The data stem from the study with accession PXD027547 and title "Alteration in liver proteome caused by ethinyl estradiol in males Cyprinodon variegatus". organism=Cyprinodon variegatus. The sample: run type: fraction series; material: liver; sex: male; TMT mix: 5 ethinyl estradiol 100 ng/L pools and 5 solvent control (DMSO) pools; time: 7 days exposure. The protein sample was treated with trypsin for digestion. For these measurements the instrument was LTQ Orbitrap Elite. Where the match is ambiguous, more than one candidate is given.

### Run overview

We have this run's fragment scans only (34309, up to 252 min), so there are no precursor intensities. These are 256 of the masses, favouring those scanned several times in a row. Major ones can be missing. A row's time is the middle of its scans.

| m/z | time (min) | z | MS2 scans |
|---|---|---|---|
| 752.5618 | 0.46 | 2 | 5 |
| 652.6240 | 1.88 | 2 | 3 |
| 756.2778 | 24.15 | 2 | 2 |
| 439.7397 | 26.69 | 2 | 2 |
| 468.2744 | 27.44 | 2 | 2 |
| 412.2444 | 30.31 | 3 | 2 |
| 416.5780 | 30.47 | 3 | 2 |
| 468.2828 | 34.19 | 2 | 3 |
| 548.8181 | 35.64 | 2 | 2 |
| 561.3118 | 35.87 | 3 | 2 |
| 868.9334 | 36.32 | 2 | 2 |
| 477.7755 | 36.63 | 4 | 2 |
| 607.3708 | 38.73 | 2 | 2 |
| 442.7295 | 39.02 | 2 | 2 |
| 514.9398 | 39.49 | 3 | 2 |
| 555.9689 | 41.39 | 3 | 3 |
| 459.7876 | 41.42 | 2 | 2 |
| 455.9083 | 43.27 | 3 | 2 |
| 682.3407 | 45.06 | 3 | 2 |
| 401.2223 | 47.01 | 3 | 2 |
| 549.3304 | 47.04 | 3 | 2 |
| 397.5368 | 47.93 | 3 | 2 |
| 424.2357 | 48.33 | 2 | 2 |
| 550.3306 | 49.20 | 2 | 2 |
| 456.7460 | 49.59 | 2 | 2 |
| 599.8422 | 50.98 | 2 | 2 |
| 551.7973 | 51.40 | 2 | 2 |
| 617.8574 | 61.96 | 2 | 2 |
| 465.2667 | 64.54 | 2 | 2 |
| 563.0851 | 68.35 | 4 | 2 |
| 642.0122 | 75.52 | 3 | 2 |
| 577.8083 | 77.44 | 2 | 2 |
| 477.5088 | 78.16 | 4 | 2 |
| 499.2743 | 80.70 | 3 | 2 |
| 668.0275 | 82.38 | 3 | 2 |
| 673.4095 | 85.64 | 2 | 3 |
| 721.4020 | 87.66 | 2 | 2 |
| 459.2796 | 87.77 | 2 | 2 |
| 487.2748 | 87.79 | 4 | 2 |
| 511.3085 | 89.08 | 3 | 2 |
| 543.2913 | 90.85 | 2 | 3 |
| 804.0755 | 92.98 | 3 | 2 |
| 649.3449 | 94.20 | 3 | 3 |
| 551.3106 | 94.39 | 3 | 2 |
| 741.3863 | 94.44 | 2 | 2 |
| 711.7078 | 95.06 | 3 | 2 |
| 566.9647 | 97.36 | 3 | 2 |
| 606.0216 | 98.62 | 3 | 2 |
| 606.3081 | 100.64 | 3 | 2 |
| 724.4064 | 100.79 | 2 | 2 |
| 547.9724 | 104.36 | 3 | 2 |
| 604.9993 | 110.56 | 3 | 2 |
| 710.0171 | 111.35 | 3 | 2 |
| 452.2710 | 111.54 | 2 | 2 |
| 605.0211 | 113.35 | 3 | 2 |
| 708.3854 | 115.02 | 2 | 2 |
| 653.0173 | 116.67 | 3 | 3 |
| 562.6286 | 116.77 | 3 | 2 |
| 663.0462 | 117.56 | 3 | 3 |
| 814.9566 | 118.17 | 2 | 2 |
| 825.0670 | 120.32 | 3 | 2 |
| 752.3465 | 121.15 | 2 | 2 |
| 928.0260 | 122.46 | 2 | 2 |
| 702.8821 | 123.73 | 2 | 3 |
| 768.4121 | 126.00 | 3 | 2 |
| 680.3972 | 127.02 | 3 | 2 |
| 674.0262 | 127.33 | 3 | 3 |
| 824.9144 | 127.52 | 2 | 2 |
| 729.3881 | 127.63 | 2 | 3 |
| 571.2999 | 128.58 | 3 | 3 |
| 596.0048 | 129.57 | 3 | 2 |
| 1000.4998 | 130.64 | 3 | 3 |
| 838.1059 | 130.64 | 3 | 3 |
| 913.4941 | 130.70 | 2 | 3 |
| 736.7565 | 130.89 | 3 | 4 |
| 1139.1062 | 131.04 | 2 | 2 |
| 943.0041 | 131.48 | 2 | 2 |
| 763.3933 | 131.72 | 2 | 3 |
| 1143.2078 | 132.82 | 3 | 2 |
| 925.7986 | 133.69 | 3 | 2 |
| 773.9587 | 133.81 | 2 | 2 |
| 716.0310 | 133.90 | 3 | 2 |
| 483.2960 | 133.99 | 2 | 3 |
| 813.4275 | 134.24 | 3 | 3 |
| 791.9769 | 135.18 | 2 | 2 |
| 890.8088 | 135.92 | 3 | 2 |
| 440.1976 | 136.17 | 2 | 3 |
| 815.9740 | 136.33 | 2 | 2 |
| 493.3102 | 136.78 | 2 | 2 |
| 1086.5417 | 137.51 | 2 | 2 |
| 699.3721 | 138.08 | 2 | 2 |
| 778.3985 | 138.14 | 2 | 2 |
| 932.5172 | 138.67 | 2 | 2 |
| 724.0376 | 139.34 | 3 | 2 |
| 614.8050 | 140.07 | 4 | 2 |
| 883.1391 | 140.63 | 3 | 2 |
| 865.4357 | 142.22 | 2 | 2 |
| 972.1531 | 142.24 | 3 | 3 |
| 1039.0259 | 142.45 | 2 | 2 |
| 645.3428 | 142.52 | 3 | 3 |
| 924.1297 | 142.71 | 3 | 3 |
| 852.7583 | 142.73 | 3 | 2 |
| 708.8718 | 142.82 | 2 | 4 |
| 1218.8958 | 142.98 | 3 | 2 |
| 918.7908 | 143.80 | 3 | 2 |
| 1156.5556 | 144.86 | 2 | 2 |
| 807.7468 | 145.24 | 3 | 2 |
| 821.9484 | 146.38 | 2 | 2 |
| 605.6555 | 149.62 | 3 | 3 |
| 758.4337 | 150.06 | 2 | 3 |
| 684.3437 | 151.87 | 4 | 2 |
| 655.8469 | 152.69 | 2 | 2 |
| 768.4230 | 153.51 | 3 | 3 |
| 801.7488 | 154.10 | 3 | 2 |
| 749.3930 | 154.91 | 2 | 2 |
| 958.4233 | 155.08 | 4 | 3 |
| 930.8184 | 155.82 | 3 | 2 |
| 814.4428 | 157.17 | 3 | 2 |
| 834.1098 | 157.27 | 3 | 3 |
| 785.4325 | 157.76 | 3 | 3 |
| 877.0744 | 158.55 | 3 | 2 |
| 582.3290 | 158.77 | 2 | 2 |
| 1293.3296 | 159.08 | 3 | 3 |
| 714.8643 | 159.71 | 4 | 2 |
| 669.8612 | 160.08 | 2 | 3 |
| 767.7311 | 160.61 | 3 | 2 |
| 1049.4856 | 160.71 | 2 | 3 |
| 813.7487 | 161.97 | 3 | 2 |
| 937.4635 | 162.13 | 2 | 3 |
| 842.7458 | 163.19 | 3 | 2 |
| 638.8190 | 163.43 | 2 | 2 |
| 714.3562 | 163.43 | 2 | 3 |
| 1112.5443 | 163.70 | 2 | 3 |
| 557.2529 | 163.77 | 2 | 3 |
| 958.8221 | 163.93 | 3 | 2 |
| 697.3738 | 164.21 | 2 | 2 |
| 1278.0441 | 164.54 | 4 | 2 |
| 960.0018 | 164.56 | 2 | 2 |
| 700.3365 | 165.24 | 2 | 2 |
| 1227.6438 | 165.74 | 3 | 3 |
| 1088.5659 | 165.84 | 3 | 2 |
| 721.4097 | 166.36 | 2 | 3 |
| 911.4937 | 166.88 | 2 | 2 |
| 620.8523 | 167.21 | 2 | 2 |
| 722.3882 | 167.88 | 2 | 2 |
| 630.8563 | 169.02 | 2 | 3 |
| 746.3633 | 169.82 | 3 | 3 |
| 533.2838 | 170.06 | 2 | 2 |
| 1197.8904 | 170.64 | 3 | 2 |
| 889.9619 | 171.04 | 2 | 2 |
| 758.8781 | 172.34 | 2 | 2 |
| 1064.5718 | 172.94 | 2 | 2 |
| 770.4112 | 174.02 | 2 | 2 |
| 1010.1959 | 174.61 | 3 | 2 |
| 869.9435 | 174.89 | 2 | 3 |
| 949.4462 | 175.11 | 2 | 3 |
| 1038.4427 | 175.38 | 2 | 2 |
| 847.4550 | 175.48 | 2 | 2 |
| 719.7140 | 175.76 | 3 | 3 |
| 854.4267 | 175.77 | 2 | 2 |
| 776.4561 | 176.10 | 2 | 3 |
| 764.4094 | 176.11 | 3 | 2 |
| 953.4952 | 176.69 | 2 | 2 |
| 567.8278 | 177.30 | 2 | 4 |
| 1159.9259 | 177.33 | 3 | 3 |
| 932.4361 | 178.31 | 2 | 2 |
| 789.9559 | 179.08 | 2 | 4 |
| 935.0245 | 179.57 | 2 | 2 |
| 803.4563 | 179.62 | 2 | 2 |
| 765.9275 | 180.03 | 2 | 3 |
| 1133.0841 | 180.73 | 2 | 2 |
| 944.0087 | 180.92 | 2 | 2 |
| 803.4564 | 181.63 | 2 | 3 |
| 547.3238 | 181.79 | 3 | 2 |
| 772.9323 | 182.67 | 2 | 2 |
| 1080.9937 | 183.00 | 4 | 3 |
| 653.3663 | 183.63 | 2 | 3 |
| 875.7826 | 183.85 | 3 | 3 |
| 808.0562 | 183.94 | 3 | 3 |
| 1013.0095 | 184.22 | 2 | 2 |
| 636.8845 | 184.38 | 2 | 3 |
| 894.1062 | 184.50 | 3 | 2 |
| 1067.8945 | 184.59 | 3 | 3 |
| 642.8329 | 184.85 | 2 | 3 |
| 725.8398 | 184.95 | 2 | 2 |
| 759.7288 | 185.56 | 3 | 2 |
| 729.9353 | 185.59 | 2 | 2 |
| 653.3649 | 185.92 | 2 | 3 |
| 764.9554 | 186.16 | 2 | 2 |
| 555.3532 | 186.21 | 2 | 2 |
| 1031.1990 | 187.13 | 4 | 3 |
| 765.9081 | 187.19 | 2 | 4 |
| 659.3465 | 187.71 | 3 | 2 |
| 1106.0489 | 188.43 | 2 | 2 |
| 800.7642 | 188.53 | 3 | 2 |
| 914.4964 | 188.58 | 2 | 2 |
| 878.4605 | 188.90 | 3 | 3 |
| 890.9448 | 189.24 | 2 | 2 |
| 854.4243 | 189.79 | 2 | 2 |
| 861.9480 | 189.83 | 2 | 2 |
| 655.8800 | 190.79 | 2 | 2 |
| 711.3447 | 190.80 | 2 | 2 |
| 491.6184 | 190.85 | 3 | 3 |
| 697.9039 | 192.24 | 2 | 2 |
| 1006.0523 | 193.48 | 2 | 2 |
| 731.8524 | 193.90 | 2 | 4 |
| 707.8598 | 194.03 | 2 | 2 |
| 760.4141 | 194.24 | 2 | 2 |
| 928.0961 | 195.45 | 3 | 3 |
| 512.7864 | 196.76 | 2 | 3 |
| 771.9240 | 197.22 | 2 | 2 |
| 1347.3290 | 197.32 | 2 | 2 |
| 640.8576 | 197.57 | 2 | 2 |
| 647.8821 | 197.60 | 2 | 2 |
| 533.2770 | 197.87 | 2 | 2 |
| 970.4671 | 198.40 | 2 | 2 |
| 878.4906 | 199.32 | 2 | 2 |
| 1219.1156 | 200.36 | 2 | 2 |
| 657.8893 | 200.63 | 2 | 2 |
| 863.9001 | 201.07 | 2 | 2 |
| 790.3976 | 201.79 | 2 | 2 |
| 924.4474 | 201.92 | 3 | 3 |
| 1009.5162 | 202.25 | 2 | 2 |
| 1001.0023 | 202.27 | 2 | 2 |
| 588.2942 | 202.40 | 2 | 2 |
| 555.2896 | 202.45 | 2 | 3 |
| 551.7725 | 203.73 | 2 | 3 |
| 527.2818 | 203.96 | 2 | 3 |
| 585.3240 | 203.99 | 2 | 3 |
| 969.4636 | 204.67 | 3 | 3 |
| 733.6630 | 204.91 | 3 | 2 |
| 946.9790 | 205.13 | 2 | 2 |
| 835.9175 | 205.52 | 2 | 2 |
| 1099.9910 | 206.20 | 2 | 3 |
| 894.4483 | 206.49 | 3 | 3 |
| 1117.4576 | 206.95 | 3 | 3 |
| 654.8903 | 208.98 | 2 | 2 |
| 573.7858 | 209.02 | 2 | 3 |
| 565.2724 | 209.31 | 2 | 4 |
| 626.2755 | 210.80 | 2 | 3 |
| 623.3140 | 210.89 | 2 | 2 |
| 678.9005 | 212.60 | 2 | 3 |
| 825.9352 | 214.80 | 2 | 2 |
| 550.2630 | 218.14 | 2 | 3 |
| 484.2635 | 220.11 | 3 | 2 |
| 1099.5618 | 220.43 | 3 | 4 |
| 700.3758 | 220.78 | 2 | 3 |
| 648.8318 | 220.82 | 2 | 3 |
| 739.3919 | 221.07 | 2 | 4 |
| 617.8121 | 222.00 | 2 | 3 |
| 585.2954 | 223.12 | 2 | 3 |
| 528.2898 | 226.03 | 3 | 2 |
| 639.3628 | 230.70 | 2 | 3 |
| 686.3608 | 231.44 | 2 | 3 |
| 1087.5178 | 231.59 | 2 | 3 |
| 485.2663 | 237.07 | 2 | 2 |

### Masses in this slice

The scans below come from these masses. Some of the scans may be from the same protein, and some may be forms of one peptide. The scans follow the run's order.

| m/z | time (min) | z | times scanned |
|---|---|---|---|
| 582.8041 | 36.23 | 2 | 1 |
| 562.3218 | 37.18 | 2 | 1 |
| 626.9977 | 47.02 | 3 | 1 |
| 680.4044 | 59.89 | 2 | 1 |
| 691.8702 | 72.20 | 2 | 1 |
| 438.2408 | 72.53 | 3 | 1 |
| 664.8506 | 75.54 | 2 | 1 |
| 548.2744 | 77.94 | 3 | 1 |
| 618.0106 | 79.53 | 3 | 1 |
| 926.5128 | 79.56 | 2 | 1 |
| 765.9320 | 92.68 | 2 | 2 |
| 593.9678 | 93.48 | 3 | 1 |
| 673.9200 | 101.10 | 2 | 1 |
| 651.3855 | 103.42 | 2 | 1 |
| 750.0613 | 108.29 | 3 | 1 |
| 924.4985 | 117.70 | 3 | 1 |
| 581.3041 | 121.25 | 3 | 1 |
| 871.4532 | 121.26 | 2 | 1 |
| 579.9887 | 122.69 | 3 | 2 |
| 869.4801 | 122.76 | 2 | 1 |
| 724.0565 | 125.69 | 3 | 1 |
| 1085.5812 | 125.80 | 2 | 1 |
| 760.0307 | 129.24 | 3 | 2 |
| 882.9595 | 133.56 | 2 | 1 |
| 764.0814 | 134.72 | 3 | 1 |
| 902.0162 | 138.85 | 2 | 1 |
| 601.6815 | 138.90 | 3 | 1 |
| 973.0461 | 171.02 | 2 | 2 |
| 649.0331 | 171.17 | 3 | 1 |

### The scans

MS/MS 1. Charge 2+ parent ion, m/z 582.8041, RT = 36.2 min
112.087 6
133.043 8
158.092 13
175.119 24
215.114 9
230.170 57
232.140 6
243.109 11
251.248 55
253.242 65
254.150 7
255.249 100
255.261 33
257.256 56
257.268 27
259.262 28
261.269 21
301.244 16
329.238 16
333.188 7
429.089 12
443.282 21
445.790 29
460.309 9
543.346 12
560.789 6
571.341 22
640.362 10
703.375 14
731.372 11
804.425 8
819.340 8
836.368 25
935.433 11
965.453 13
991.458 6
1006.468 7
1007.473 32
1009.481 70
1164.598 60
Annotated peaks: 175.119 [y1], 232.140 [y2], 333.188 [y3], 836.368 [y7], 329.238 [b1], 443.282 [b2], 571.341 [b3], 731.372 [b4], 158.092 [y1-NH3], 215.114 [y2-NH3], 819.340 [y7-NH3], 301.244 [a1], 543.346 [a3], 703.375 [a4], 1164.598 [precursor], 112.087 [imm(R-NH3)], 133.043 [imm(C(cam))], 230.170 [tag ion]
Peptide: [TMT6plex]-VNQC[Carbamidomethyl]TTGR (99%)
Protein: ADRM1 26S proteasome ubiquitin receptor (A0A3Q2GPL3)

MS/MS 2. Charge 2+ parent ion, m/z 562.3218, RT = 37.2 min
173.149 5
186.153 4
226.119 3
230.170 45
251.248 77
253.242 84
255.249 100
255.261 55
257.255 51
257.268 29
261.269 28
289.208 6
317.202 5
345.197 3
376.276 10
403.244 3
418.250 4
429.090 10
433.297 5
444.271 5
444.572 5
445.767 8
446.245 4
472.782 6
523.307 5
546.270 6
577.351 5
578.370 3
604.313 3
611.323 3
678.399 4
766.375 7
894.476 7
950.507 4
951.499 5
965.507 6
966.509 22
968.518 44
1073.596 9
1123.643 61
Annotated peaks: 376.276 [y1], 433.297 [y2], 577.351 [y4], 678.399 [y5], 317.202 [b1], 446.245 [b2], 604.313 [b4], 289.208 [a1], 418.250 [a2], 1123.643 [precursor], 230.170 [tag ion]
Peptide: [TMT6plex]-SETGSGK[TMT6plex] (90%)
Protein: Tubulin alpha chain (A0A3Q2CGU9)

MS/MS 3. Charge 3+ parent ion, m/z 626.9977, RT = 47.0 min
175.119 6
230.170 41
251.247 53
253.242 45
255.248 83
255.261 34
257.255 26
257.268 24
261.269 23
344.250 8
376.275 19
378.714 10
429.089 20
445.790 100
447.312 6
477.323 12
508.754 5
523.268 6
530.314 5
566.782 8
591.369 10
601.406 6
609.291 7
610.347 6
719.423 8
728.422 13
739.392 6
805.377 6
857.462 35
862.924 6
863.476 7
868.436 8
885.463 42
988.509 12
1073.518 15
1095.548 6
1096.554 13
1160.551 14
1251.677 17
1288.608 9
Annotated peaks: 376.275 [y1], 477.323 [y2], 591.369 [y3], 719.423 [y5], 863.476 [y7], 378.714 [b5 2+], 885.463 [b6], 508.754 [b7 2+], 1073.518 [b8], 1160.551 [b9], 609.291 [b10 2+], 1288.608 [b11], 610.347 [b4-NH3], 739.392 [b5-NH3], 868.436 [b6-NH3], 857.462 [a6], 230.170 [tag ion]
Peptide: [TMT6plex]-RPSGEEMGSGANTK[TMT6plex] (99%)
Protein: Apoptosis inhibitor 5 (A0A3Q2DYM0)

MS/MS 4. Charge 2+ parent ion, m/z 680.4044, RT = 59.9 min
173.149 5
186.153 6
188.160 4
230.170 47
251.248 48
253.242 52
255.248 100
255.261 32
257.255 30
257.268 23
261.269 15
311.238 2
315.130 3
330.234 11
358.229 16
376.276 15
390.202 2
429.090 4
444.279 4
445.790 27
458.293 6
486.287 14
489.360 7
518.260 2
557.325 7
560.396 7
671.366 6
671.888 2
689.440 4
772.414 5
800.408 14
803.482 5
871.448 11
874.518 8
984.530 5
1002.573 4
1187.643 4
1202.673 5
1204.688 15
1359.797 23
Annotated peaks: 376.276 [y1], 489.360 [y2], 560.396 [y3], 689.440 [y4], 803.482 [y5], 874.518 [y6], 1002.573 [y7], 358.229 [b1], 486.287 [b2], 557.325 [b3], 671.366 [b4], 800.408 [b5], 871.448 [b6], 984.530 [b7], 330.234 [a1], 458.293 [a2], 772.414 [a5], 671.888 [precursor-NH3 2+], 1359.797 [precursor], 315.130 [ANE internal], 230.170 [tag ion]
Peptide: [TMT6plex]-QQANEALK[TMT6plex] (99%)
Protein: Leucine--tRNA ligase, cytoplasmic (A0A3Q2D199)

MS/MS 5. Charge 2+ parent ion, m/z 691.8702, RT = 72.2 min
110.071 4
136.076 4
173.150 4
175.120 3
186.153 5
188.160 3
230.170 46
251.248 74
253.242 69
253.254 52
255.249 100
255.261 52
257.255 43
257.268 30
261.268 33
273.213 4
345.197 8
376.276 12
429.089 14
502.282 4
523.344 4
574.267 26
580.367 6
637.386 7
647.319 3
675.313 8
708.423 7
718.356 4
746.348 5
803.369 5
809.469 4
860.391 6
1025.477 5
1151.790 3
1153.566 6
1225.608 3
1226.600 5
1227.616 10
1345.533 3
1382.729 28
Annotated peaks: 376.276 [y1], 523.344 [y2], 580.367 [y3], 637.386 [y4], 708.423 [y5], 809.469 [y6], 345.197 [b1], 574.267 [b3], 675.313 [b4], 746.348 [b5], 803.369 [b6], 860.391 [b7], 647.319 [a4], 718.356 [a5], 1382.729 [precursor], 230.170 [tag ion]
Peptide: [TMT6plex]-DNDTAGGFK[TMT6plex] (90%)
Protein: POF1B actin binding protein (A0A3Q2DMH0)

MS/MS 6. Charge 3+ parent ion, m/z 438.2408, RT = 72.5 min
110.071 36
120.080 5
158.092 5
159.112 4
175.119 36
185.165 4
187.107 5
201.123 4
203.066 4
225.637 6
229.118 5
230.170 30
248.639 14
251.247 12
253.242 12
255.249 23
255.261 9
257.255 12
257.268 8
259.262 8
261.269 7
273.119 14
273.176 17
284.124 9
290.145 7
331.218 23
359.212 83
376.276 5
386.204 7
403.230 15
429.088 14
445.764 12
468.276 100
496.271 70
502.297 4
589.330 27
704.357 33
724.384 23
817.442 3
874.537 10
Annotated peaks: 175.119 [y1], 290.145 [y2], 403.230 [y3], 502.297 [y4], 589.330 [y5], 704.357 [y6], 817.442 [y7], 359.212 [b1], 496.271 [b2], 248.639 [b2 2+], 724.384 [b4], 158.092 [y1-NH3], 273.119 [y2-NH3], 386.204 [y3-NH3], 331.218 [a1], 468.276 [a2], 159.112 [SV-CO internal], 187.107 [SV internal], 201.123 [ID-CO internal], 203.066 [DS internal], 229.118 [ID internal], 110.071 [imm(H)], 230.170 [tag ion]
Peptide: [TMT6plex]-EHIDSVLDR (99%)
Protein: a variant or close relative of Tubulin alpha chain (A0A3Q2CGU9)

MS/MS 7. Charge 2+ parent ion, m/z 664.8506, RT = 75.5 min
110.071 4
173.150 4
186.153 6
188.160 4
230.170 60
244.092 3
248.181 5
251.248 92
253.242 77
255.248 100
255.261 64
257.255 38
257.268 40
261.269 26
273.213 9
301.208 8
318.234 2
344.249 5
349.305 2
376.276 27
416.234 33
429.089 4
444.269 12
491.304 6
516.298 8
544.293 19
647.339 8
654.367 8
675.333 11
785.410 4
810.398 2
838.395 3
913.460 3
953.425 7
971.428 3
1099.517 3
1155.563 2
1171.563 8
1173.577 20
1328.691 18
Annotated peaks: 376.276 [y1], 491.304 [y2], 654.367 [y3], 785.410 [y4], 913.460 [y5], 301.208 [b1], 416.234 [b2], 544.293 [b3], 675.333 [b4], 838.395 [b5], 953.425 [b6], 273.213 [a1], 516.298 [a3], 647.339 [a4], 810.398 [a5], 1328.691 [precursor], 230.170 [tag ion]
Peptide: [TMT6plex]-ADQMYDK[TMT6plex] (99%)
Protein: Mitochondrial import receptor subunit TOM70 (A0A3Q2E7Z0)

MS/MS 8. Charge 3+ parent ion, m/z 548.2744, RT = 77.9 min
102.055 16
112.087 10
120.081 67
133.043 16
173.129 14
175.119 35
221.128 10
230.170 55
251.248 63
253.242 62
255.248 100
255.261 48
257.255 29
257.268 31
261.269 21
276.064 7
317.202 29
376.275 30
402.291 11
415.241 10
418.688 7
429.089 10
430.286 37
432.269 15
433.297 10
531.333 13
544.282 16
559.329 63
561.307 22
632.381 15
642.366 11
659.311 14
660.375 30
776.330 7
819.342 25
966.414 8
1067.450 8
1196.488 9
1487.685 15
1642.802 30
Annotated peaks: 175.119 [y1], 432.269 [y3], 561.307 [y4], 418.688 [y6 2+], 317.202 [b1], 430.286 [b2], 559.329 [b3], 660.375 [b4], 415.241 [y3-NH3], 544.282 [y4-NH3], 659.311 [y5-NH3], 819.342 [y6-NH3], 966.414 [y7-NH3], 1067.450 [y8-NH3], 642.366 [b4-H2O], 402.291 [a2], 531.333 [a3], 632.381 [a4], 1642.802 [precursor], 276.064 [C[Carbamidomethyl]D internal], 102.055 [imm(E)], 112.087 [imm(R-NH3)], 120.081 [imm(F)], 133.043 [imm(C(cam))], 230.170 [tag ion]
Peptide: [TMT6plex]-SLETFC[Carbamidomethyl]DETRR (99%)
Protein: Leucine--tRNA ligase, cytoplasmic (A0A3Q2D199)

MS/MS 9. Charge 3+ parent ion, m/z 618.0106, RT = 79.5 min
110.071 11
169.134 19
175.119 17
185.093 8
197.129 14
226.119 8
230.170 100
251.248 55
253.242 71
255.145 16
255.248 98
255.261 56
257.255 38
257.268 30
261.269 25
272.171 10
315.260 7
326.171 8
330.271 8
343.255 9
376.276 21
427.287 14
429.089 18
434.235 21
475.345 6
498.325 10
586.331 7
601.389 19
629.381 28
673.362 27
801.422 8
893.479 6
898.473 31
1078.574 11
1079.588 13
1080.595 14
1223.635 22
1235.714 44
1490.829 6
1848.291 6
Annotated peaks: 175.119 [y1], 272.171 [y2], 586.331 [y6], 673.362 [y7], 801.422 [y8], 898.473 [y9], 1223.635 [y12], 185.093 [b2], 629.381 [b4], 255.145 [y2-NH3], 601.389 [a4], 230.170 [tag ion]
Peptide: [Acetyl]-AASK[TMT6plex]PVEPQSGSGLPR (99%)
Protein: Mitochondrial import receptor subunit TOM70 (A0A3Q2E7Z0)

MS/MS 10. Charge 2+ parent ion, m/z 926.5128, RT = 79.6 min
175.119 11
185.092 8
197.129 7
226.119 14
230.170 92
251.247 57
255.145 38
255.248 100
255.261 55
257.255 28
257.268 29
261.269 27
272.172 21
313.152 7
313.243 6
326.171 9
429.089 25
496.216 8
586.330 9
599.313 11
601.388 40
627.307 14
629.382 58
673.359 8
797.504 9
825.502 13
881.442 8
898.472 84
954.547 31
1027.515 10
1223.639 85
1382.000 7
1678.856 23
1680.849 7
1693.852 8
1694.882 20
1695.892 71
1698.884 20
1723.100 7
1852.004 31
The same neutral mass as scan 9, in a different charge state and at about the same time. Recurring here: scan 9's b2, b4, y1, y2, y6, y7, y9 and y12.
Annotated peaks: 175.119 [y1], 272.172 [y2], 586.330 [y6], 673.359 [y7], 898.472 [y9], 1027.515 [y10], 1223.639 [y12], 185.092 [b2], 629.382 [b4], 825.502 [b6], 954.547 [b7], 255.145 [y2-NH3], 881.442 [y9-NH3], 601.388 [a4], 797.504 [a6], 1852.004 [precursor], 313.152 [PQS internal], 326.171 [PVE internal], 230.170 [tag ion]
Peptide: [Acetyl]-AASK[TMT6plex]PVEPQSGSGLPR (99%)
Protein: Mitochondrial import receptor subunit TOM70 (A0A3Q2E7Z0)

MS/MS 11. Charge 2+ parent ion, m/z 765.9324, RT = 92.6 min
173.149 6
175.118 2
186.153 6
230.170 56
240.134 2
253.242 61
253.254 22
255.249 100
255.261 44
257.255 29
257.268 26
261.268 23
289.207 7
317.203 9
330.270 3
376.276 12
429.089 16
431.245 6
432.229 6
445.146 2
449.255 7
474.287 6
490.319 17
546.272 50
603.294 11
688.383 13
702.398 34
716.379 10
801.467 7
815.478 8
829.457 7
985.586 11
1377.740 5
Annotated peaks: 376.276 [y1], 490.319 [y2], 702.398 [y4], 815.478 [y5], 985.586 [y7], 317.203 [b1], 431.245 [b2], 546.272 [b3], 603.294 [b4], 716.379 [b5], 829.457 [b6], 289.207 [a1], 688.383 [a5], 801.467 [a6], 230.170 [tag ion]
Peptide: [TMT6plex]-SNN[Deamidated]GILPDNK[TMT6plex] (90%); [TMT6plex]-SN[Deamidated]NGILPDNK[TMT6plex] (5%)
Positional isomers that this scan does not fully resolve.
Protein: Leucine--tRNA ligase, cytoplasmic (A0A3Q2D199)

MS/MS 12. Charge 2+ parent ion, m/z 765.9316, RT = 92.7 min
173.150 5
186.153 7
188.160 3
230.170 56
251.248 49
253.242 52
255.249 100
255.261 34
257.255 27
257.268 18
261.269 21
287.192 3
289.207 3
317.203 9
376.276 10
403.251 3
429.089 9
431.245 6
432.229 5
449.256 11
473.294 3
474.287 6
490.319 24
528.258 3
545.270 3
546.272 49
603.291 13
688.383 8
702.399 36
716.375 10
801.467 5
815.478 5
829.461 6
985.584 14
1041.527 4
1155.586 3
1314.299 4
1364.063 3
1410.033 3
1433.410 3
The same precursor as scan 11 and at about the same time. The peaks in common include scan 11's b4, b5, b6, y1, y2, y4, y5 and y7.
Annotated peaks: 376.276 [y1], 490.319 [y2], 702.399 [y4], 815.478 [y5], 985.584 [y7], 317.203 [b1], 431.245 [b2], 546.272 [b3], 603.291 [b4], 716.375 [b5], 829.461 [b6], 1041.527 [b8], 1155.586 [b9], 473.294 [y2-NH3], 528.258 [b3-H2O], 289.207 [a1], 403.251 [a2], 688.383 [a5], 801.467 [a6], 230.170 [tag ion]
Peptide: [TMT6plex]-SNN[Deamidated]GILPDNK[TMT6plex] (95%)
Protein: Leucine--tRNA ligase, cytoplasmic (A0A3Q2D199)

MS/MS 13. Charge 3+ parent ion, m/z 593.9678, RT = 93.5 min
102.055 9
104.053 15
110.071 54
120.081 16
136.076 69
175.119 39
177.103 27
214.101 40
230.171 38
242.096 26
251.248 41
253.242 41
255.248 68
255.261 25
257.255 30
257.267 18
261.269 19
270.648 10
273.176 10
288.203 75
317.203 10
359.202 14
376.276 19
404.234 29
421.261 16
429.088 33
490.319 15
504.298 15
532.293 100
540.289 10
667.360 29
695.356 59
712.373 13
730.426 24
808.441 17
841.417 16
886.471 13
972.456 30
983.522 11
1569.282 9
Annotated peaks: 175.119 [y1], 288.203 [y2], 540.289 [y4], 270.648 [y4 2+], 712.373 [y6], 841.417 [y7], 972.456 [y8], 317.203 [b1], 404.234 [b2], 532.293 [b3], 695.356 [b4], 808.441 [b5], 504.298 [a3], 667.360 [a4], 102.055 [imm(E)], 104.053 [imm(M)], 110.071 [imm(H)], 136.076 [imm(Y)], 230.171 [tag ion]
Peptide: [TMT6plex]-SSQYLMETAHDLR (99%)
Protein: Leucine--tRNA ligase, cytoplasmic (A0A3Q2D199)

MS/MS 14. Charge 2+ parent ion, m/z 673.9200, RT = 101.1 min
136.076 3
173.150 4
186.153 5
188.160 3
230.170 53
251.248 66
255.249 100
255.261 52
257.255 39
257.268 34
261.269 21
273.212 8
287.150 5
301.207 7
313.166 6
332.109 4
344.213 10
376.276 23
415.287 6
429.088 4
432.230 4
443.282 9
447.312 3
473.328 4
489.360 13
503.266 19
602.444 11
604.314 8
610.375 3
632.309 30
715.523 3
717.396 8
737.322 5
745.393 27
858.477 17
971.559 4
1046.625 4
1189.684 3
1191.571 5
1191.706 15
Annotated peaks: 376.276 [y1], 489.360 [y2], 602.444 [y3], 715.523 [y4], 1046.625 [y7], 301.207 [b1], 503.266 [b3], 632.309 [b4], 745.393 [b5], 858.477 [b6], 971.559 [b7], 273.212 [a1], 604.314 [a4], 717.396 [a5], 332.109 [SDE internal], 230.170 [tag ion]
Peptide: [TMT6plex]-ASDEIIIK[TMT6plex] (99%)
Protein: Leucine--tRNA ligase, cytoplasmic (A0A3Q2D199)

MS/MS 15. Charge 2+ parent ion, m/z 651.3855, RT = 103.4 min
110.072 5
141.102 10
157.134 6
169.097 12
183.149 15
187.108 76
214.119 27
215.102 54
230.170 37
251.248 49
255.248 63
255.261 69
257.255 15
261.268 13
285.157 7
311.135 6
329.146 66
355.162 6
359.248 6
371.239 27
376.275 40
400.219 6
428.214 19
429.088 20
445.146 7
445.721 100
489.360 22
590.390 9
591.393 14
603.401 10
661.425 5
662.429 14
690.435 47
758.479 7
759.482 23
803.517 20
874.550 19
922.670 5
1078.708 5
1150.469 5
Annotated peaks: 376.275 [y1], 489.360 [y2], 603.401 [y3], 690.435 [y4], 803.517 [y5], 874.550 [y6], 215.102 [b2], 329.146 [b3], 428.214 [b4], 359.248 [y1-NH3], 311.135 [b3-H2O], 187.108 [a2], 400.219 [a4], 285.157 [NVA internal], 230.170 [tag ion]
Peptide: DVNVAISNIK[TMT6plex] (99%)
Protein: a variant or close relative of Tubulin alpha chain (A0A3Q2CGU9)

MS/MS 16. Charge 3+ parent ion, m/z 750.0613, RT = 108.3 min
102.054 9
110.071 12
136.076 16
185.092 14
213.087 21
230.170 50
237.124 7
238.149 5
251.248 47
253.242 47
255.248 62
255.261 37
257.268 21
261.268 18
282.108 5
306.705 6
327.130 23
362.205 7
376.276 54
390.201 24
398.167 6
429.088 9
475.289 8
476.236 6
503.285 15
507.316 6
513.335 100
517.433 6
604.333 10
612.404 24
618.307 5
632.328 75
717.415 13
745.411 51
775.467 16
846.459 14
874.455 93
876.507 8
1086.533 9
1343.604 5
Annotated peaks: 376.276 [y1], 513.335 [y2], 612.404 [y3], 306.705 [y3 2+], 775.467 [y4], 876.507 [y5], 390.201 [b1], 503.285 [b2], 632.328 [b3], 745.411 [b4], 874.455 [b5], 1086.533 [b7], 362.205 [a1], 475.289 [a2], 604.333 [a3], 717.415 [a4], 846.459 [a5], 185.092 [PD-CO internal], 213.087 [PD internal], 327.130 [PDN internal], 398.167 [PDNA internal], 102.054 [imm(E)], 110.071 [imm(H)], 136.076 [imm(Y)], 230.170 [tag ion]
Peptide: [TMT6plex]-C[Carbamidomethyl]IELEPDNATTYVHK[TMT6plex] (99%)
Protein: Mitochondrial import receptor subunit TOM70 (A0A3Q2E7Z0)

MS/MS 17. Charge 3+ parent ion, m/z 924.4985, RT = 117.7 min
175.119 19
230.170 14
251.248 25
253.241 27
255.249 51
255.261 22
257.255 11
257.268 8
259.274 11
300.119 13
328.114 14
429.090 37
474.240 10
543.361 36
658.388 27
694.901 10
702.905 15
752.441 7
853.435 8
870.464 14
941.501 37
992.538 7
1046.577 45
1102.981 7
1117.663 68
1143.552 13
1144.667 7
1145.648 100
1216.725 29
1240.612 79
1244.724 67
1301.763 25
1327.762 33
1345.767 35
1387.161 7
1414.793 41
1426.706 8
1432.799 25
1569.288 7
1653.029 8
Annotated peaks: 175.119 [y1], 543.361 [y5], 658.388 [y6], 870.464 [y8], 941.501 [y9], 1143.552 [y11], 1240.612 [y12], 1426.706 [y14], 474.240 [b2], 1046.577 [b6], 1145.648 [b7], 1244.724 [b8], 1345.767 [b9], 1432.799 [b10], 853.435 [y8-NH3], 1327.762 [b9-H2O], 1414.793 [b10-H2O], 1117.663 [a7], 1216.725 [a8], 300.119 [PSD internal], 328.114 [PDD internal], 230.170 [tag ion]
Peptide: [TMT6plex]-EDK[TMT6plex]GTGVVTSVPSDAPDDIAALR (99%)
Protein: Leucine--tRNA ligase, cytoplasmic (A0A3Q2D199)

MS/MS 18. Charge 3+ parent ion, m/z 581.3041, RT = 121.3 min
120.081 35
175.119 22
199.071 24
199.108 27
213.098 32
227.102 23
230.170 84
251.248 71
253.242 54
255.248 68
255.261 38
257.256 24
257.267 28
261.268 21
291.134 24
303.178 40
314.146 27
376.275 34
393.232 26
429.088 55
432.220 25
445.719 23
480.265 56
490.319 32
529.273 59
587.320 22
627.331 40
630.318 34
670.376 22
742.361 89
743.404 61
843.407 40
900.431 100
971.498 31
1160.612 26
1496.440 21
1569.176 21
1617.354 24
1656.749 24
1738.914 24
Annotated peaks: 175.119 [y1], 303.178 [y2], 432.220 [y3], 529.273 [y4], 630.318 [y5], 743.404 [y6], 393.232 [b1], 480.265 [b2], 627.331 [b3], 742.361 [b4], 843.407 [b5], 900.431 [b6], 199.108 [TP internal], 227.102 [PE internal], 120.081 [imm(F)], 230.170 [tag ion]
Peptide: [TMT6plex]-YSFDTGVLTPEQR (99%)
Protein: Phytanoyl-CoA dioxygenase, peroxisomal (A0A3Q2DMJ9)

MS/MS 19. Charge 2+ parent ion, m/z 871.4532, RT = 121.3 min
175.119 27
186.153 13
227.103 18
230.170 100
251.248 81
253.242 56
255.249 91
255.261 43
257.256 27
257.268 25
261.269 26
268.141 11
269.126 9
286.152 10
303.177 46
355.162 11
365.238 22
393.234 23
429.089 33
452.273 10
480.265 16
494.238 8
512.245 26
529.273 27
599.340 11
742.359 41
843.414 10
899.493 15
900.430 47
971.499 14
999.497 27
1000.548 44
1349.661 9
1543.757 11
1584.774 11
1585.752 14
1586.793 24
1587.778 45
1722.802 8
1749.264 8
Same neutral mass as scan 18, at another charge and at about the same time. Shared peaks include that scan's b1, b2, b4, b5, b6, y1, y2 and y4.
Annotated peaks: 175.119 [y1], 303.177 [y2], 529.273 [y4], 899.493 [y8], 1000.548 [y9], 1349.661 [y12], 393.234 [b1], 480.265 [b2], 742.359 [b4], 843.414 [b5], 900.430 [b6], 999.497 [b7], 286.152 [y2-NH3], 512.245 [y4-NH3], 365.238 [a1], 452.273 [a2], 599.340 [a3], 971.499 [a7], 355.162 [PEQ internal], 230.170 [tag ion]
Peptide: [TMT6plex]-YSFDTGVLTPEQR (99%)
Protein: Phytanoyl-CoA dioxygenase, peroxisomal (A0A3Q2DMJ9)

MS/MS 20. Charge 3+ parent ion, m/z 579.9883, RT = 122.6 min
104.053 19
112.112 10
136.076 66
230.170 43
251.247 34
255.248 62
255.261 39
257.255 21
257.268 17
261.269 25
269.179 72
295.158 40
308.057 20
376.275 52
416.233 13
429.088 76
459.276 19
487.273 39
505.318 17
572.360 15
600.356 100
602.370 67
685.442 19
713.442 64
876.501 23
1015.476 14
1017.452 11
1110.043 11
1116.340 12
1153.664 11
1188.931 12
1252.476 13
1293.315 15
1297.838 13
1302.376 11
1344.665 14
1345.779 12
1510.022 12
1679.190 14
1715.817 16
Annotated peaks: 376.275 [y1], 505.318 [y2], 602.370 [y3], 416.233 [b2], 487.273 [b3], 600.356 [b4], 713.442 [b5], 876.501 [b6], 1344.665 [b10-H2O], 459.276 [a3], 572.360 [a4], 685.442 [a5], 104.053 [imm(M)], 136.076 [imm(Y)], 230.170 [tag ion]
Peptide: [TMT6plex]-GEALIYMEPEK[TMT6plex] (99%)
Protein: Leucine--tRNA ligase, cytoplasmic (A0A3Q2D199)

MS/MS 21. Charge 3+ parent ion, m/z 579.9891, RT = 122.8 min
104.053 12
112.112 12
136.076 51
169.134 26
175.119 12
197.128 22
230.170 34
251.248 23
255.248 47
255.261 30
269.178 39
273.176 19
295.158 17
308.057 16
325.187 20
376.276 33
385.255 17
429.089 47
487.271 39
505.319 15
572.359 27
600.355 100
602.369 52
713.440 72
The same precursor as scan 20 and at about the same time. The peaks in common include that scan's b3, b4, b5, y1, y2 and y3.
Annotated peaks: 376.276 [y1], 505.319 [y2], 602.369 [y3], 487.271 [b3], 600.355 [b4], 713.440 [b5], 572.359 [a4], 104.053 [imm(M)], 136.076 [imm(Y)], 230.170 [tag ion]
Peptide: [TMT6plex]-GEALIYMEPEK[TMT6plex] (99%)
Protein: Leucine--tRNA ligase, cytoplasmic (A0A3Q2D199)

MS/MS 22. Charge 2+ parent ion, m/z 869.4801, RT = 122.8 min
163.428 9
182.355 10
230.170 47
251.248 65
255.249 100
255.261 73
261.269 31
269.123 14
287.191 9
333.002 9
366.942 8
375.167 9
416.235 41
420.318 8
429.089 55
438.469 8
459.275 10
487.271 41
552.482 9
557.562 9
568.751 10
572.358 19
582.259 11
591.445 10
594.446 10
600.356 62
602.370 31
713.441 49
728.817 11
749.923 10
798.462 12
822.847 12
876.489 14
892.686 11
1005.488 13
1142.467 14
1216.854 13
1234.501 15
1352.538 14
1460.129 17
Same neutral mass as scan 21, at another charge and at about the same time. Recurring here: that scan's b3, b4, b5 and y3.
Annotated peaks: 602.370 [y3], 287.191 [b1], 416.235 [b2], 487.271 [b3], 600.356 [b4], 713.441 [b5], 459.275 [a3], 572.358 [a4], 230.170 [tag ion]
Peptide: [TMT6plex]-GEALIYMEPEK[TMT6plex] (99%)
Protein: Leucine--tRNA ligase, cytoplasmic (A0A3Q2D199)

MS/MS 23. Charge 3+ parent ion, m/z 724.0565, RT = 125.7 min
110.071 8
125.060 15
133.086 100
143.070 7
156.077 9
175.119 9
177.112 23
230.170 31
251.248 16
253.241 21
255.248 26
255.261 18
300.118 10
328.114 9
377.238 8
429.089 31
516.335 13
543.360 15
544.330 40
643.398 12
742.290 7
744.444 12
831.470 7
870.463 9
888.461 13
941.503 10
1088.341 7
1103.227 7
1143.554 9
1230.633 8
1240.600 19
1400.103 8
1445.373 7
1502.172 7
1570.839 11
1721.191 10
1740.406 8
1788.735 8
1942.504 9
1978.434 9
Compared with scan 17, the neutral mass is about 601.33 Da lighter. Shared peaks include that scan's y1, y5, y8, y9, y11 and y12. Moved by the same mass: scan 17's b7 to 544.330 (b4 here), b8 to 643.398 (b5 here), b9 to 744.444 (b6 here), b10 to 831.470 (b7 here).
Annotated peaks: 175.119 [y1], 543.360 [y5], 870.463 [y8], 941.503 [y9], 1143.554 [y11], 1240.600 [y12], 544.330 [b4], 643.398 [b5], 744.444 [b6], 831.470 [b7], 516.335 [a4], 300.118 [PSD internal], 328.114 [PDD internal], 230.170 [tag ion]
Peptide: [TMT6plex]-GTGVVTSVPSDAPDDIAALR (99%)
Protein: Leucine--tRNA ligase, cytoplasmic (A0A3Q2D199)

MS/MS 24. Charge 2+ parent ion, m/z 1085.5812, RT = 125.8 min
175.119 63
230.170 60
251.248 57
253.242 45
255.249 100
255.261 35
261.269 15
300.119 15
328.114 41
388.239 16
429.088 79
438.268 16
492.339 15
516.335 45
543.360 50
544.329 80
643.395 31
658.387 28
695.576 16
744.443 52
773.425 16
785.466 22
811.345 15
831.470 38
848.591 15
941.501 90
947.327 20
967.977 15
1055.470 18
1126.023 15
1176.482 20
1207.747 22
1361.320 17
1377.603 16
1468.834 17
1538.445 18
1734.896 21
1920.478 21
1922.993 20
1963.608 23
The same neutral mass as scan 23, in a different charge state and at about the same time. Recurring here: scan 23's b4, b5, b6, b7, y1, y5 and y9.
Annotated peaks: 175.119 [y1], 543.360 [y5], 658.387 [y6], 941.501 [y9], 388.239 [b2], 544.329 [b4], 643.395 [b5], 744.443 [b6], 831.470 [b7], 516.335 [a4], 300.119 [PSD internal], 328.114 [PDD internal], 230.170 [tag ion]
Peptide: [TMT6plex]-GTGVVTSVPSDAPDDIAALR (98%)
Protein: Leucine--tRNA ligase, cytoplasmic (A0A3Q2D199)

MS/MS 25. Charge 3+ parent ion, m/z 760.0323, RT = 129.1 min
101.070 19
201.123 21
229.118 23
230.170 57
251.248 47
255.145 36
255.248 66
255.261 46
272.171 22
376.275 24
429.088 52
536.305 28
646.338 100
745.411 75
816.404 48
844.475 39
Annotated peaks: 272.171 [y2], 816.404 [y7], 646.338 [b3], 745.411 [b4], 844.475 [b5], 255.145 [y2-NH3], 201.123 [EV-CO internal], 229.118 [EV internal], 101.070 [imm(Q)], 230.170 [tag ion]
Peptide: [TMT6plex]-WTEVVQDC[Carbamidomethyl]SQAVEMNPR (90%)
Protein: Mitochondrial import receptor subunit TOM70 (A0A3Q2E7Z0)

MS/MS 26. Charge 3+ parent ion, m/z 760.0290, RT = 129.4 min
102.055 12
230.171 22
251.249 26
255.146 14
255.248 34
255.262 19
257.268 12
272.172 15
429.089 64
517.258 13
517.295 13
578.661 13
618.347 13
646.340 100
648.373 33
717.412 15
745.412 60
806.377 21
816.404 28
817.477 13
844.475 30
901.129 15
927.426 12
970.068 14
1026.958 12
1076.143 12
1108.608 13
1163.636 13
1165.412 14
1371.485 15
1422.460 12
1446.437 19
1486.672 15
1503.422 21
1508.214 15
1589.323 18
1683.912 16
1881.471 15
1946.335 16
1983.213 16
The same precursor as scan 25 and at about the same time. Recurring here: that scan's b3, b4, b5, y2 and y7.
Annotated peaks: 272.172 [y2], 517.258 [y4], 816.404 [y7], 517.295 [b2], 646.340 [b3], 745.412 [b4], 844.475 [b5], 255.146 [y2-NH3], 927.426 [y8-NH3], 618.347 [a3], 717.412 [a4], 102.055 [imm(E)], 230.171 [tag ion]
Peptide: [TMT6plex]-WTEVVQDC[Carbamidomethyl]SQAVEMNPR (90%)
Protein: Mitochondrial import receptor subunit TOM70 (A0A3Q2E7Z0)

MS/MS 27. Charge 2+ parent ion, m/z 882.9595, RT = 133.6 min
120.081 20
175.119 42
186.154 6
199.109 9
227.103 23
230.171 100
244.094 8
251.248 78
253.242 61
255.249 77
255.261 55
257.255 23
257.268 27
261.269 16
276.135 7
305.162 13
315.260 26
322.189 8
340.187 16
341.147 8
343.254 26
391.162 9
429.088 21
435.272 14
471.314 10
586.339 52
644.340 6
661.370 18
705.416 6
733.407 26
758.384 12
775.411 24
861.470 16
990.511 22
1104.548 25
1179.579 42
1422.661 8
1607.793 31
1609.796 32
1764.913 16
Annotated peaks: 175.119 [y1], 322.189 [y2], 435.272 [y3], 661.370 [y5], 775.411 [y6], 1179.579 [y9], 1422.661 [y11], 343.254 [b1], 471.314 [b2], 586.339 [b3], 733.407 [b4], 861.470 [b5], 990.511 [b6], 1104.548 [b7], 305.162 [y2-NH3], 644.340 [y5-NH3], 758.384 [y6-NH3], 315.260 [a1], 705.416 [a4], 1764.913 [precursor], 340.187 [PEL internal], 341.147 [ENP internal], 391.162 [QDF internal], 120.081 [imm(F)], 230.171 [tag ion]
Peptide: [TMT6plex]-LQDFQENPELFR (99%)
Protein: Phytanoyl-CoA dioxygenase, peroxisomal (A0A3Q2DMJ9)

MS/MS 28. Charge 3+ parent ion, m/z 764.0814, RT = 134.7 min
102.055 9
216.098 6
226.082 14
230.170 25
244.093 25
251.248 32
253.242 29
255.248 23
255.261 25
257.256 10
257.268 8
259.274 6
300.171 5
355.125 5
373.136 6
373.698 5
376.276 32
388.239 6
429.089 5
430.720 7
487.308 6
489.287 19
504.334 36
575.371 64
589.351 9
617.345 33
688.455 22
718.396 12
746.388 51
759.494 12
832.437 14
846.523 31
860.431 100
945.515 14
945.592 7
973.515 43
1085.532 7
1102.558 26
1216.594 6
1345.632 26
Annotated peaks: 376.276 [y1], 504.334 [y2], 575.371 [y3], 688.455 [y4], 759.494 [y5], 846.523 [y6], 945.592 [y7], 388.239 [b2], 489.287 [b3], 617.345 [b4], 746.388 [b5], 860.431 [b6], 973.515 [b7], 1102.558 [b8], 1216.594 [b9], 1345.632 [b10], 487.308 [y2-NH3], 1085.532 [b8-NH3], 589.351 [a4], 718.396 [a5], 832.437 [a6], 945.515 [a7], 216.098 [EN-CO internal], 226.082 [EN-H2O internal], 244.093 [EN internal], 355.125 [ENE-H2O internal], 373.136 [ENE internal], 102.055 [imm(E)], 230.170 [tag ion]
Peptide: [TMT6plex]-GTTQENIENEVSAIAQK[TMT6plex] (99%)
Protein: Phytanoyl-CoA dioxygenase, peroxisomal (A0A3Q2DMJ9)

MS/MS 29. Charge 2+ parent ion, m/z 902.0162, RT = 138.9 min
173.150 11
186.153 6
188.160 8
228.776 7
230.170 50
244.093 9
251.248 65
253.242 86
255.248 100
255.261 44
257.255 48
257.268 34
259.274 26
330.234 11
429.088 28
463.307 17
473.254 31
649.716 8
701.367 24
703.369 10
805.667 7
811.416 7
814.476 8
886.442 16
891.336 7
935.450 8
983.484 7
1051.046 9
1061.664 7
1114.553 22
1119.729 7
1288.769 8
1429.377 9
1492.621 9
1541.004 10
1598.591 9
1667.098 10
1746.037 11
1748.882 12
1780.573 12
Annotated peaks: 463.307 [y2], 473.254 [b2], 701.367 [b4], 886.442 [b6], 1114.553 [b8], 811.416 [b5-H2O], 330.234 [a1], 230.170 [tag ion]
Peptide: [TMT6plex]-QDLDQGLDLISK[TMT6plex] (90%)
Protein: Mitochondrial import receptor subunit TOM70 (A0A3Q2E7Z0)

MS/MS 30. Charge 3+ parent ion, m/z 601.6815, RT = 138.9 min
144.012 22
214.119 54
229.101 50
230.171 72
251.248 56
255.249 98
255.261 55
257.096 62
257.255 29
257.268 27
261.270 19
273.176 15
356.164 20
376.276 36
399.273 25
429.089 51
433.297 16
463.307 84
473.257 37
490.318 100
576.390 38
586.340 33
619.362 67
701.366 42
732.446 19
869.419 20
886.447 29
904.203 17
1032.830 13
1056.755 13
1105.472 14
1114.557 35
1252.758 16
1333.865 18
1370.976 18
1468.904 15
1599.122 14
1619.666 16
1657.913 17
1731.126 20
Same neutral mass as scan 29, at another charge and at about the same time. The peaks in common include scan 29's b2, b4, b6, b8 and y2.
Annotated peaks: 376.276 [y1], 463.307 [y2], 576.390 [y3], 473.257 [b2], 586.340 [b3], 701.366 [b4], 886.447 [b6], 1114.557 [b8], 869.419 [b6-NH3], 230.171 [tag ion]
Peptide: [TMT6plex]-QDLDQGLDLISK[TMT6plex] (99%)
Protein: Mitochondrial import receptor subunit TOM70 (A0A3Q2E7Z0)

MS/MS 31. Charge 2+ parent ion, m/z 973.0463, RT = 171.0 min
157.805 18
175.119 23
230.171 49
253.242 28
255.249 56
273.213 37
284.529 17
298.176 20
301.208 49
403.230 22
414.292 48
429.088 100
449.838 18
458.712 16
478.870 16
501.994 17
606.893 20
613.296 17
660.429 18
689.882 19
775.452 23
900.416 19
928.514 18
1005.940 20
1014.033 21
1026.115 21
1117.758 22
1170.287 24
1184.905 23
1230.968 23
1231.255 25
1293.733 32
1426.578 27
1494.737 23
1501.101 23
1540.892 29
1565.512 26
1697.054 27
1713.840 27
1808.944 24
Annotated peaks: 175.119 [y1], 403.230 [y3], 928.514 [y8], 301.208 [b1], 414.292 [b2], 660.429 [b4], 775.452 [b5], 273.213 [a1], 298.176 [PTV internal], 230.171 [tag ion]
Peptide: [TMT6plex]-AIFVDLEPTVIDEVR (99%)
Protein: Tubulin alpha chain (A0A3Q2CGU9)

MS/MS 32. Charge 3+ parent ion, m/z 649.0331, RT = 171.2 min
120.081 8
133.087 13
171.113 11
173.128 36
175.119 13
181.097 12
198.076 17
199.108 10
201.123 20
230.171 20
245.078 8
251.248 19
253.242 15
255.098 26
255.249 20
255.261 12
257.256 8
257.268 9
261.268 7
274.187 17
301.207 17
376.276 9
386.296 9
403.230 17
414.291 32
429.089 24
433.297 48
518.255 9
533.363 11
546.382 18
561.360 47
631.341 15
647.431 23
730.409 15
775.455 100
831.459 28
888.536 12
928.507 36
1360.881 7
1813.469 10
The same neutral mass as scan 31, in a different charge state and at about the same time. The peaks in common include scan 31's b1, b2, b5, y1, y3 and y8.
Annotated peaks: 175.119 [y1], 274.187 [y2], 403.230 [y3], 518.255 [y4], 631.341 [y5], 730.409 [y6], 831.459 [y7], 928.507 [y8], 301.207 [b1], 414.291 [b2], 561.360 [b3], 775.455 [b5], 888.536 [b6], 386.296 [a2], 533.363 [a3], 171.113 [PT-CO internal], 173.128 [TV-CO internal], 181.097 [PT-H2O internal], 199.108 [PT internal], 201.123 [TV internal], 245.078 [DE internal], 120.081 [imm(F)], 230.171 [tag ion]
Peptide: [TMT6plex]-AIFVDLEPTVIDEVR (99%)
Protein: Tubulin alpha chain (A0A3Q2CGU9)

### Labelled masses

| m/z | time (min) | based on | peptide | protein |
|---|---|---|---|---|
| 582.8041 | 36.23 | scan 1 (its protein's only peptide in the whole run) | [TMT6plex]-VNQC[Carbamidomethyl]TTGR | ADRM1 26S proteasome ubiquitin receptor (A0A3Q2GPL3) (rests on one peptide) |
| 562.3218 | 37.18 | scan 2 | [TMT6plex]-SETGSGK[TMT6plex] | Tubulin alpha chain (A0A3Q2CGU9) |
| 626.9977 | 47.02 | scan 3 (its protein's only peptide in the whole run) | [TMT6plex]-RPSGEEMGSGANTK[TMT6plex] | Apoptosis inhibitor 5 (A0A3Q2DYM0) (rests on one peptide) |
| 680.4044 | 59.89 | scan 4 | [TMT6plex]-QQANEALK[TMT6plex] | Leucine--tRNA ligase, cytoplasmic (A0A3Q2D199) |
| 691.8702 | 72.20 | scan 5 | [TMT6plex]-DNDTAGGFK[TMT6plex] | POF1B actin binding protein (A0A3Q2DMH0) |
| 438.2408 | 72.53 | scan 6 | [TMT6plex]-EHIDSVLDR | a variant or close relative of Tubulin alpha chain (A0A3Q2CGU9) |
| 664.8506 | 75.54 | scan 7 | [TMT6plex]-ADQMYDK[TMT6plex] | Mitochondrial import receptor subunit TOM70 (A0A3Q2E7Z0) |
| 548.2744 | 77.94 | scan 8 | [TMT6plex]-SLETFC[Carbamidomethyl]DETRR | Leucine--tRNA ligase, cytoplasmic (A0A3Q2D199) |
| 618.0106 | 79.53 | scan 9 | [Acetyl]-AASK[TMT6plex]PVEPQSGSGLPR | Mitochondrial import receptor subunit TOM70 (A0A3Q2E7Z0) |
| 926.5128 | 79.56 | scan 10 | [Acetyl]-AASK[TMT6plex]PVEPQSGSGLPR | Mitochondrial import receptor subunit TOM70 (A0A3Q2E7Z0) |
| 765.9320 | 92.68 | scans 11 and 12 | [TMT6plex]-SNN[Deamidated]GILPDNK[TMT6plex] | Leucine--tRNA ligase, cytoplasmic (A0A3Q2D199) |
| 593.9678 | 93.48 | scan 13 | [TMT6plex]-SSQYLMETAHDLR | Leucine--tRNA ligase, cytoplasmic (A0A3Q2D199) |
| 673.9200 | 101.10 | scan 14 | [TMT6plex]-ASDEIIIK[TMT6plex] | Leucine--tRNA ligase, cytoplasmic (A0A3Q2D199) |
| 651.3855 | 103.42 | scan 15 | DVNVAISNIK[TMT6plex] | a variant or close relative of Tubulin alpha chain (A0A3Q2CGU9) |
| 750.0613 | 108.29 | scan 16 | [TMT6plex]-C[Carbamidomethyl]IELEPDNATTYVHK[TMT6plex] | Mitochondrial import receptor subunit TOM70 (A0A3Q2E7Z0) |
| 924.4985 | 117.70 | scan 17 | [TMT6plex]-EDK[TMT6plex]GTGVVTSVPSDAPDDIAALR | Leucine--tRNA ligase, cytoplasmic (A0A3Q2D199) |
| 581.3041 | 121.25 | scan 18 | [TMT6plex]-YSFDTGVLTPEQR | Phytanoyl-CoA dioxygenase, peroxisomal (A0A3Q2DMJ9) |
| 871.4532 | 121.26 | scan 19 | [TMT6plex]-YSFDTGVLTPEQR | Phytanoyl-CoA dioxygenase, peroxisomal (A0A3Q2DMJ9) |
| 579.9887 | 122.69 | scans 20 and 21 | [TMT6plex]-GEALIYMEPEK[TMT6plex] | Leucine--tRNA ligase, cytoplasmic (A0A3Q2D199) |
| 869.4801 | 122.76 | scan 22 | [TMT6plex]-GEALIYMEPEK[TMT6plex] | Leucine--tRNA ligase, cytoplasmic (A0A3Q2D199) |
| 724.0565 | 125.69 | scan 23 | [TMT6plex]-GTGVVTSVPSDAPDDIAALR | Leucine--tRNA ligase, cytoplasmic (A0A3Q2D199) |
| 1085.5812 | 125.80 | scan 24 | [TMT6plex]-GTGVVTSVPSDAPDDIAALR | Leucine--tRNA ligase, cytoplasmic (A0A3Q2D199) |
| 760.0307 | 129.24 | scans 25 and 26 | [TMT6plex]-WTEVVQDC[Carbamidomethyl]SQAVEMNPR | Mitochondrial import receptor subunit TOM70 (A0A3Q2E7Z0) |
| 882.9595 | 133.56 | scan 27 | [TMT6plex]-LQDFQENPELFR | Phytanoyl-CoA dioxygenase, peroxisomal (A0A3Q2DMJ9) |
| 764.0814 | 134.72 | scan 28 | [TMT6plex]-GTTQENIENEVSAIAQK[TMT6plex] | Phytanoyl-CoA dioxygenase, peroxisomal (A0A3Q2DMJ9) |
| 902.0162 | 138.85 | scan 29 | [TMT6plex]-QDLDQGLDLISK[TMT6plex] | Mitochondrial import receptor subunit TOM70 (A0A3Q2E7Z0) |
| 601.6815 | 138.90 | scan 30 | [TMT6plex]-QDLDQGLDLISK[TMT6plex] | Mitochondrial import receptor subunit TOM70 (A0A3Q2E7Z0) |
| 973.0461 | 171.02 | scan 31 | [TMT6plex]-AIFVDLEPTVIDEVR | Tubulin alpha chain (A0A3Q2CGU9) |
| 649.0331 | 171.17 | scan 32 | [TMT6plex]-AIFVDLEPTVIDEVR | Tubulin alpha chain (A0A3Q2CGU9) |

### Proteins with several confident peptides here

- Scans 2, 6, 15, 31 and 32: 4 peptides of Tubulin alpha chain (A0A3Q2CGU9) or of its close relatives.
- Scans 4, 8, 11, 12, 13, 14, 17, 20, 21, 22, 23 and 24: 8 peptides of Leucine--tRNA ligase, cytoplasmic (A0A3Q2D199). These scans cover residues 129-136, 388-410, 508-518, 547-565, 904-916 and 967-976 of its 1182 residues.
- Scans 7, 9, 10, 16, 25, 26, 29 and 30: 5 peptides of Mitochondrial import receptor subunit TOM70 (A0A3Q2E7Z0). These scans cover residues 2-17, 139-155, 465-486 and 495-506 of its 578 residues.
- Scans 18, 19, 27 and 28: 3 peptides of Phytanoyl-CoA dioxygenase, peroxisomal (A0A3Q2DMJ9). These scans cover residues 42-54, 117-128 and 290-306 of its 333 residues.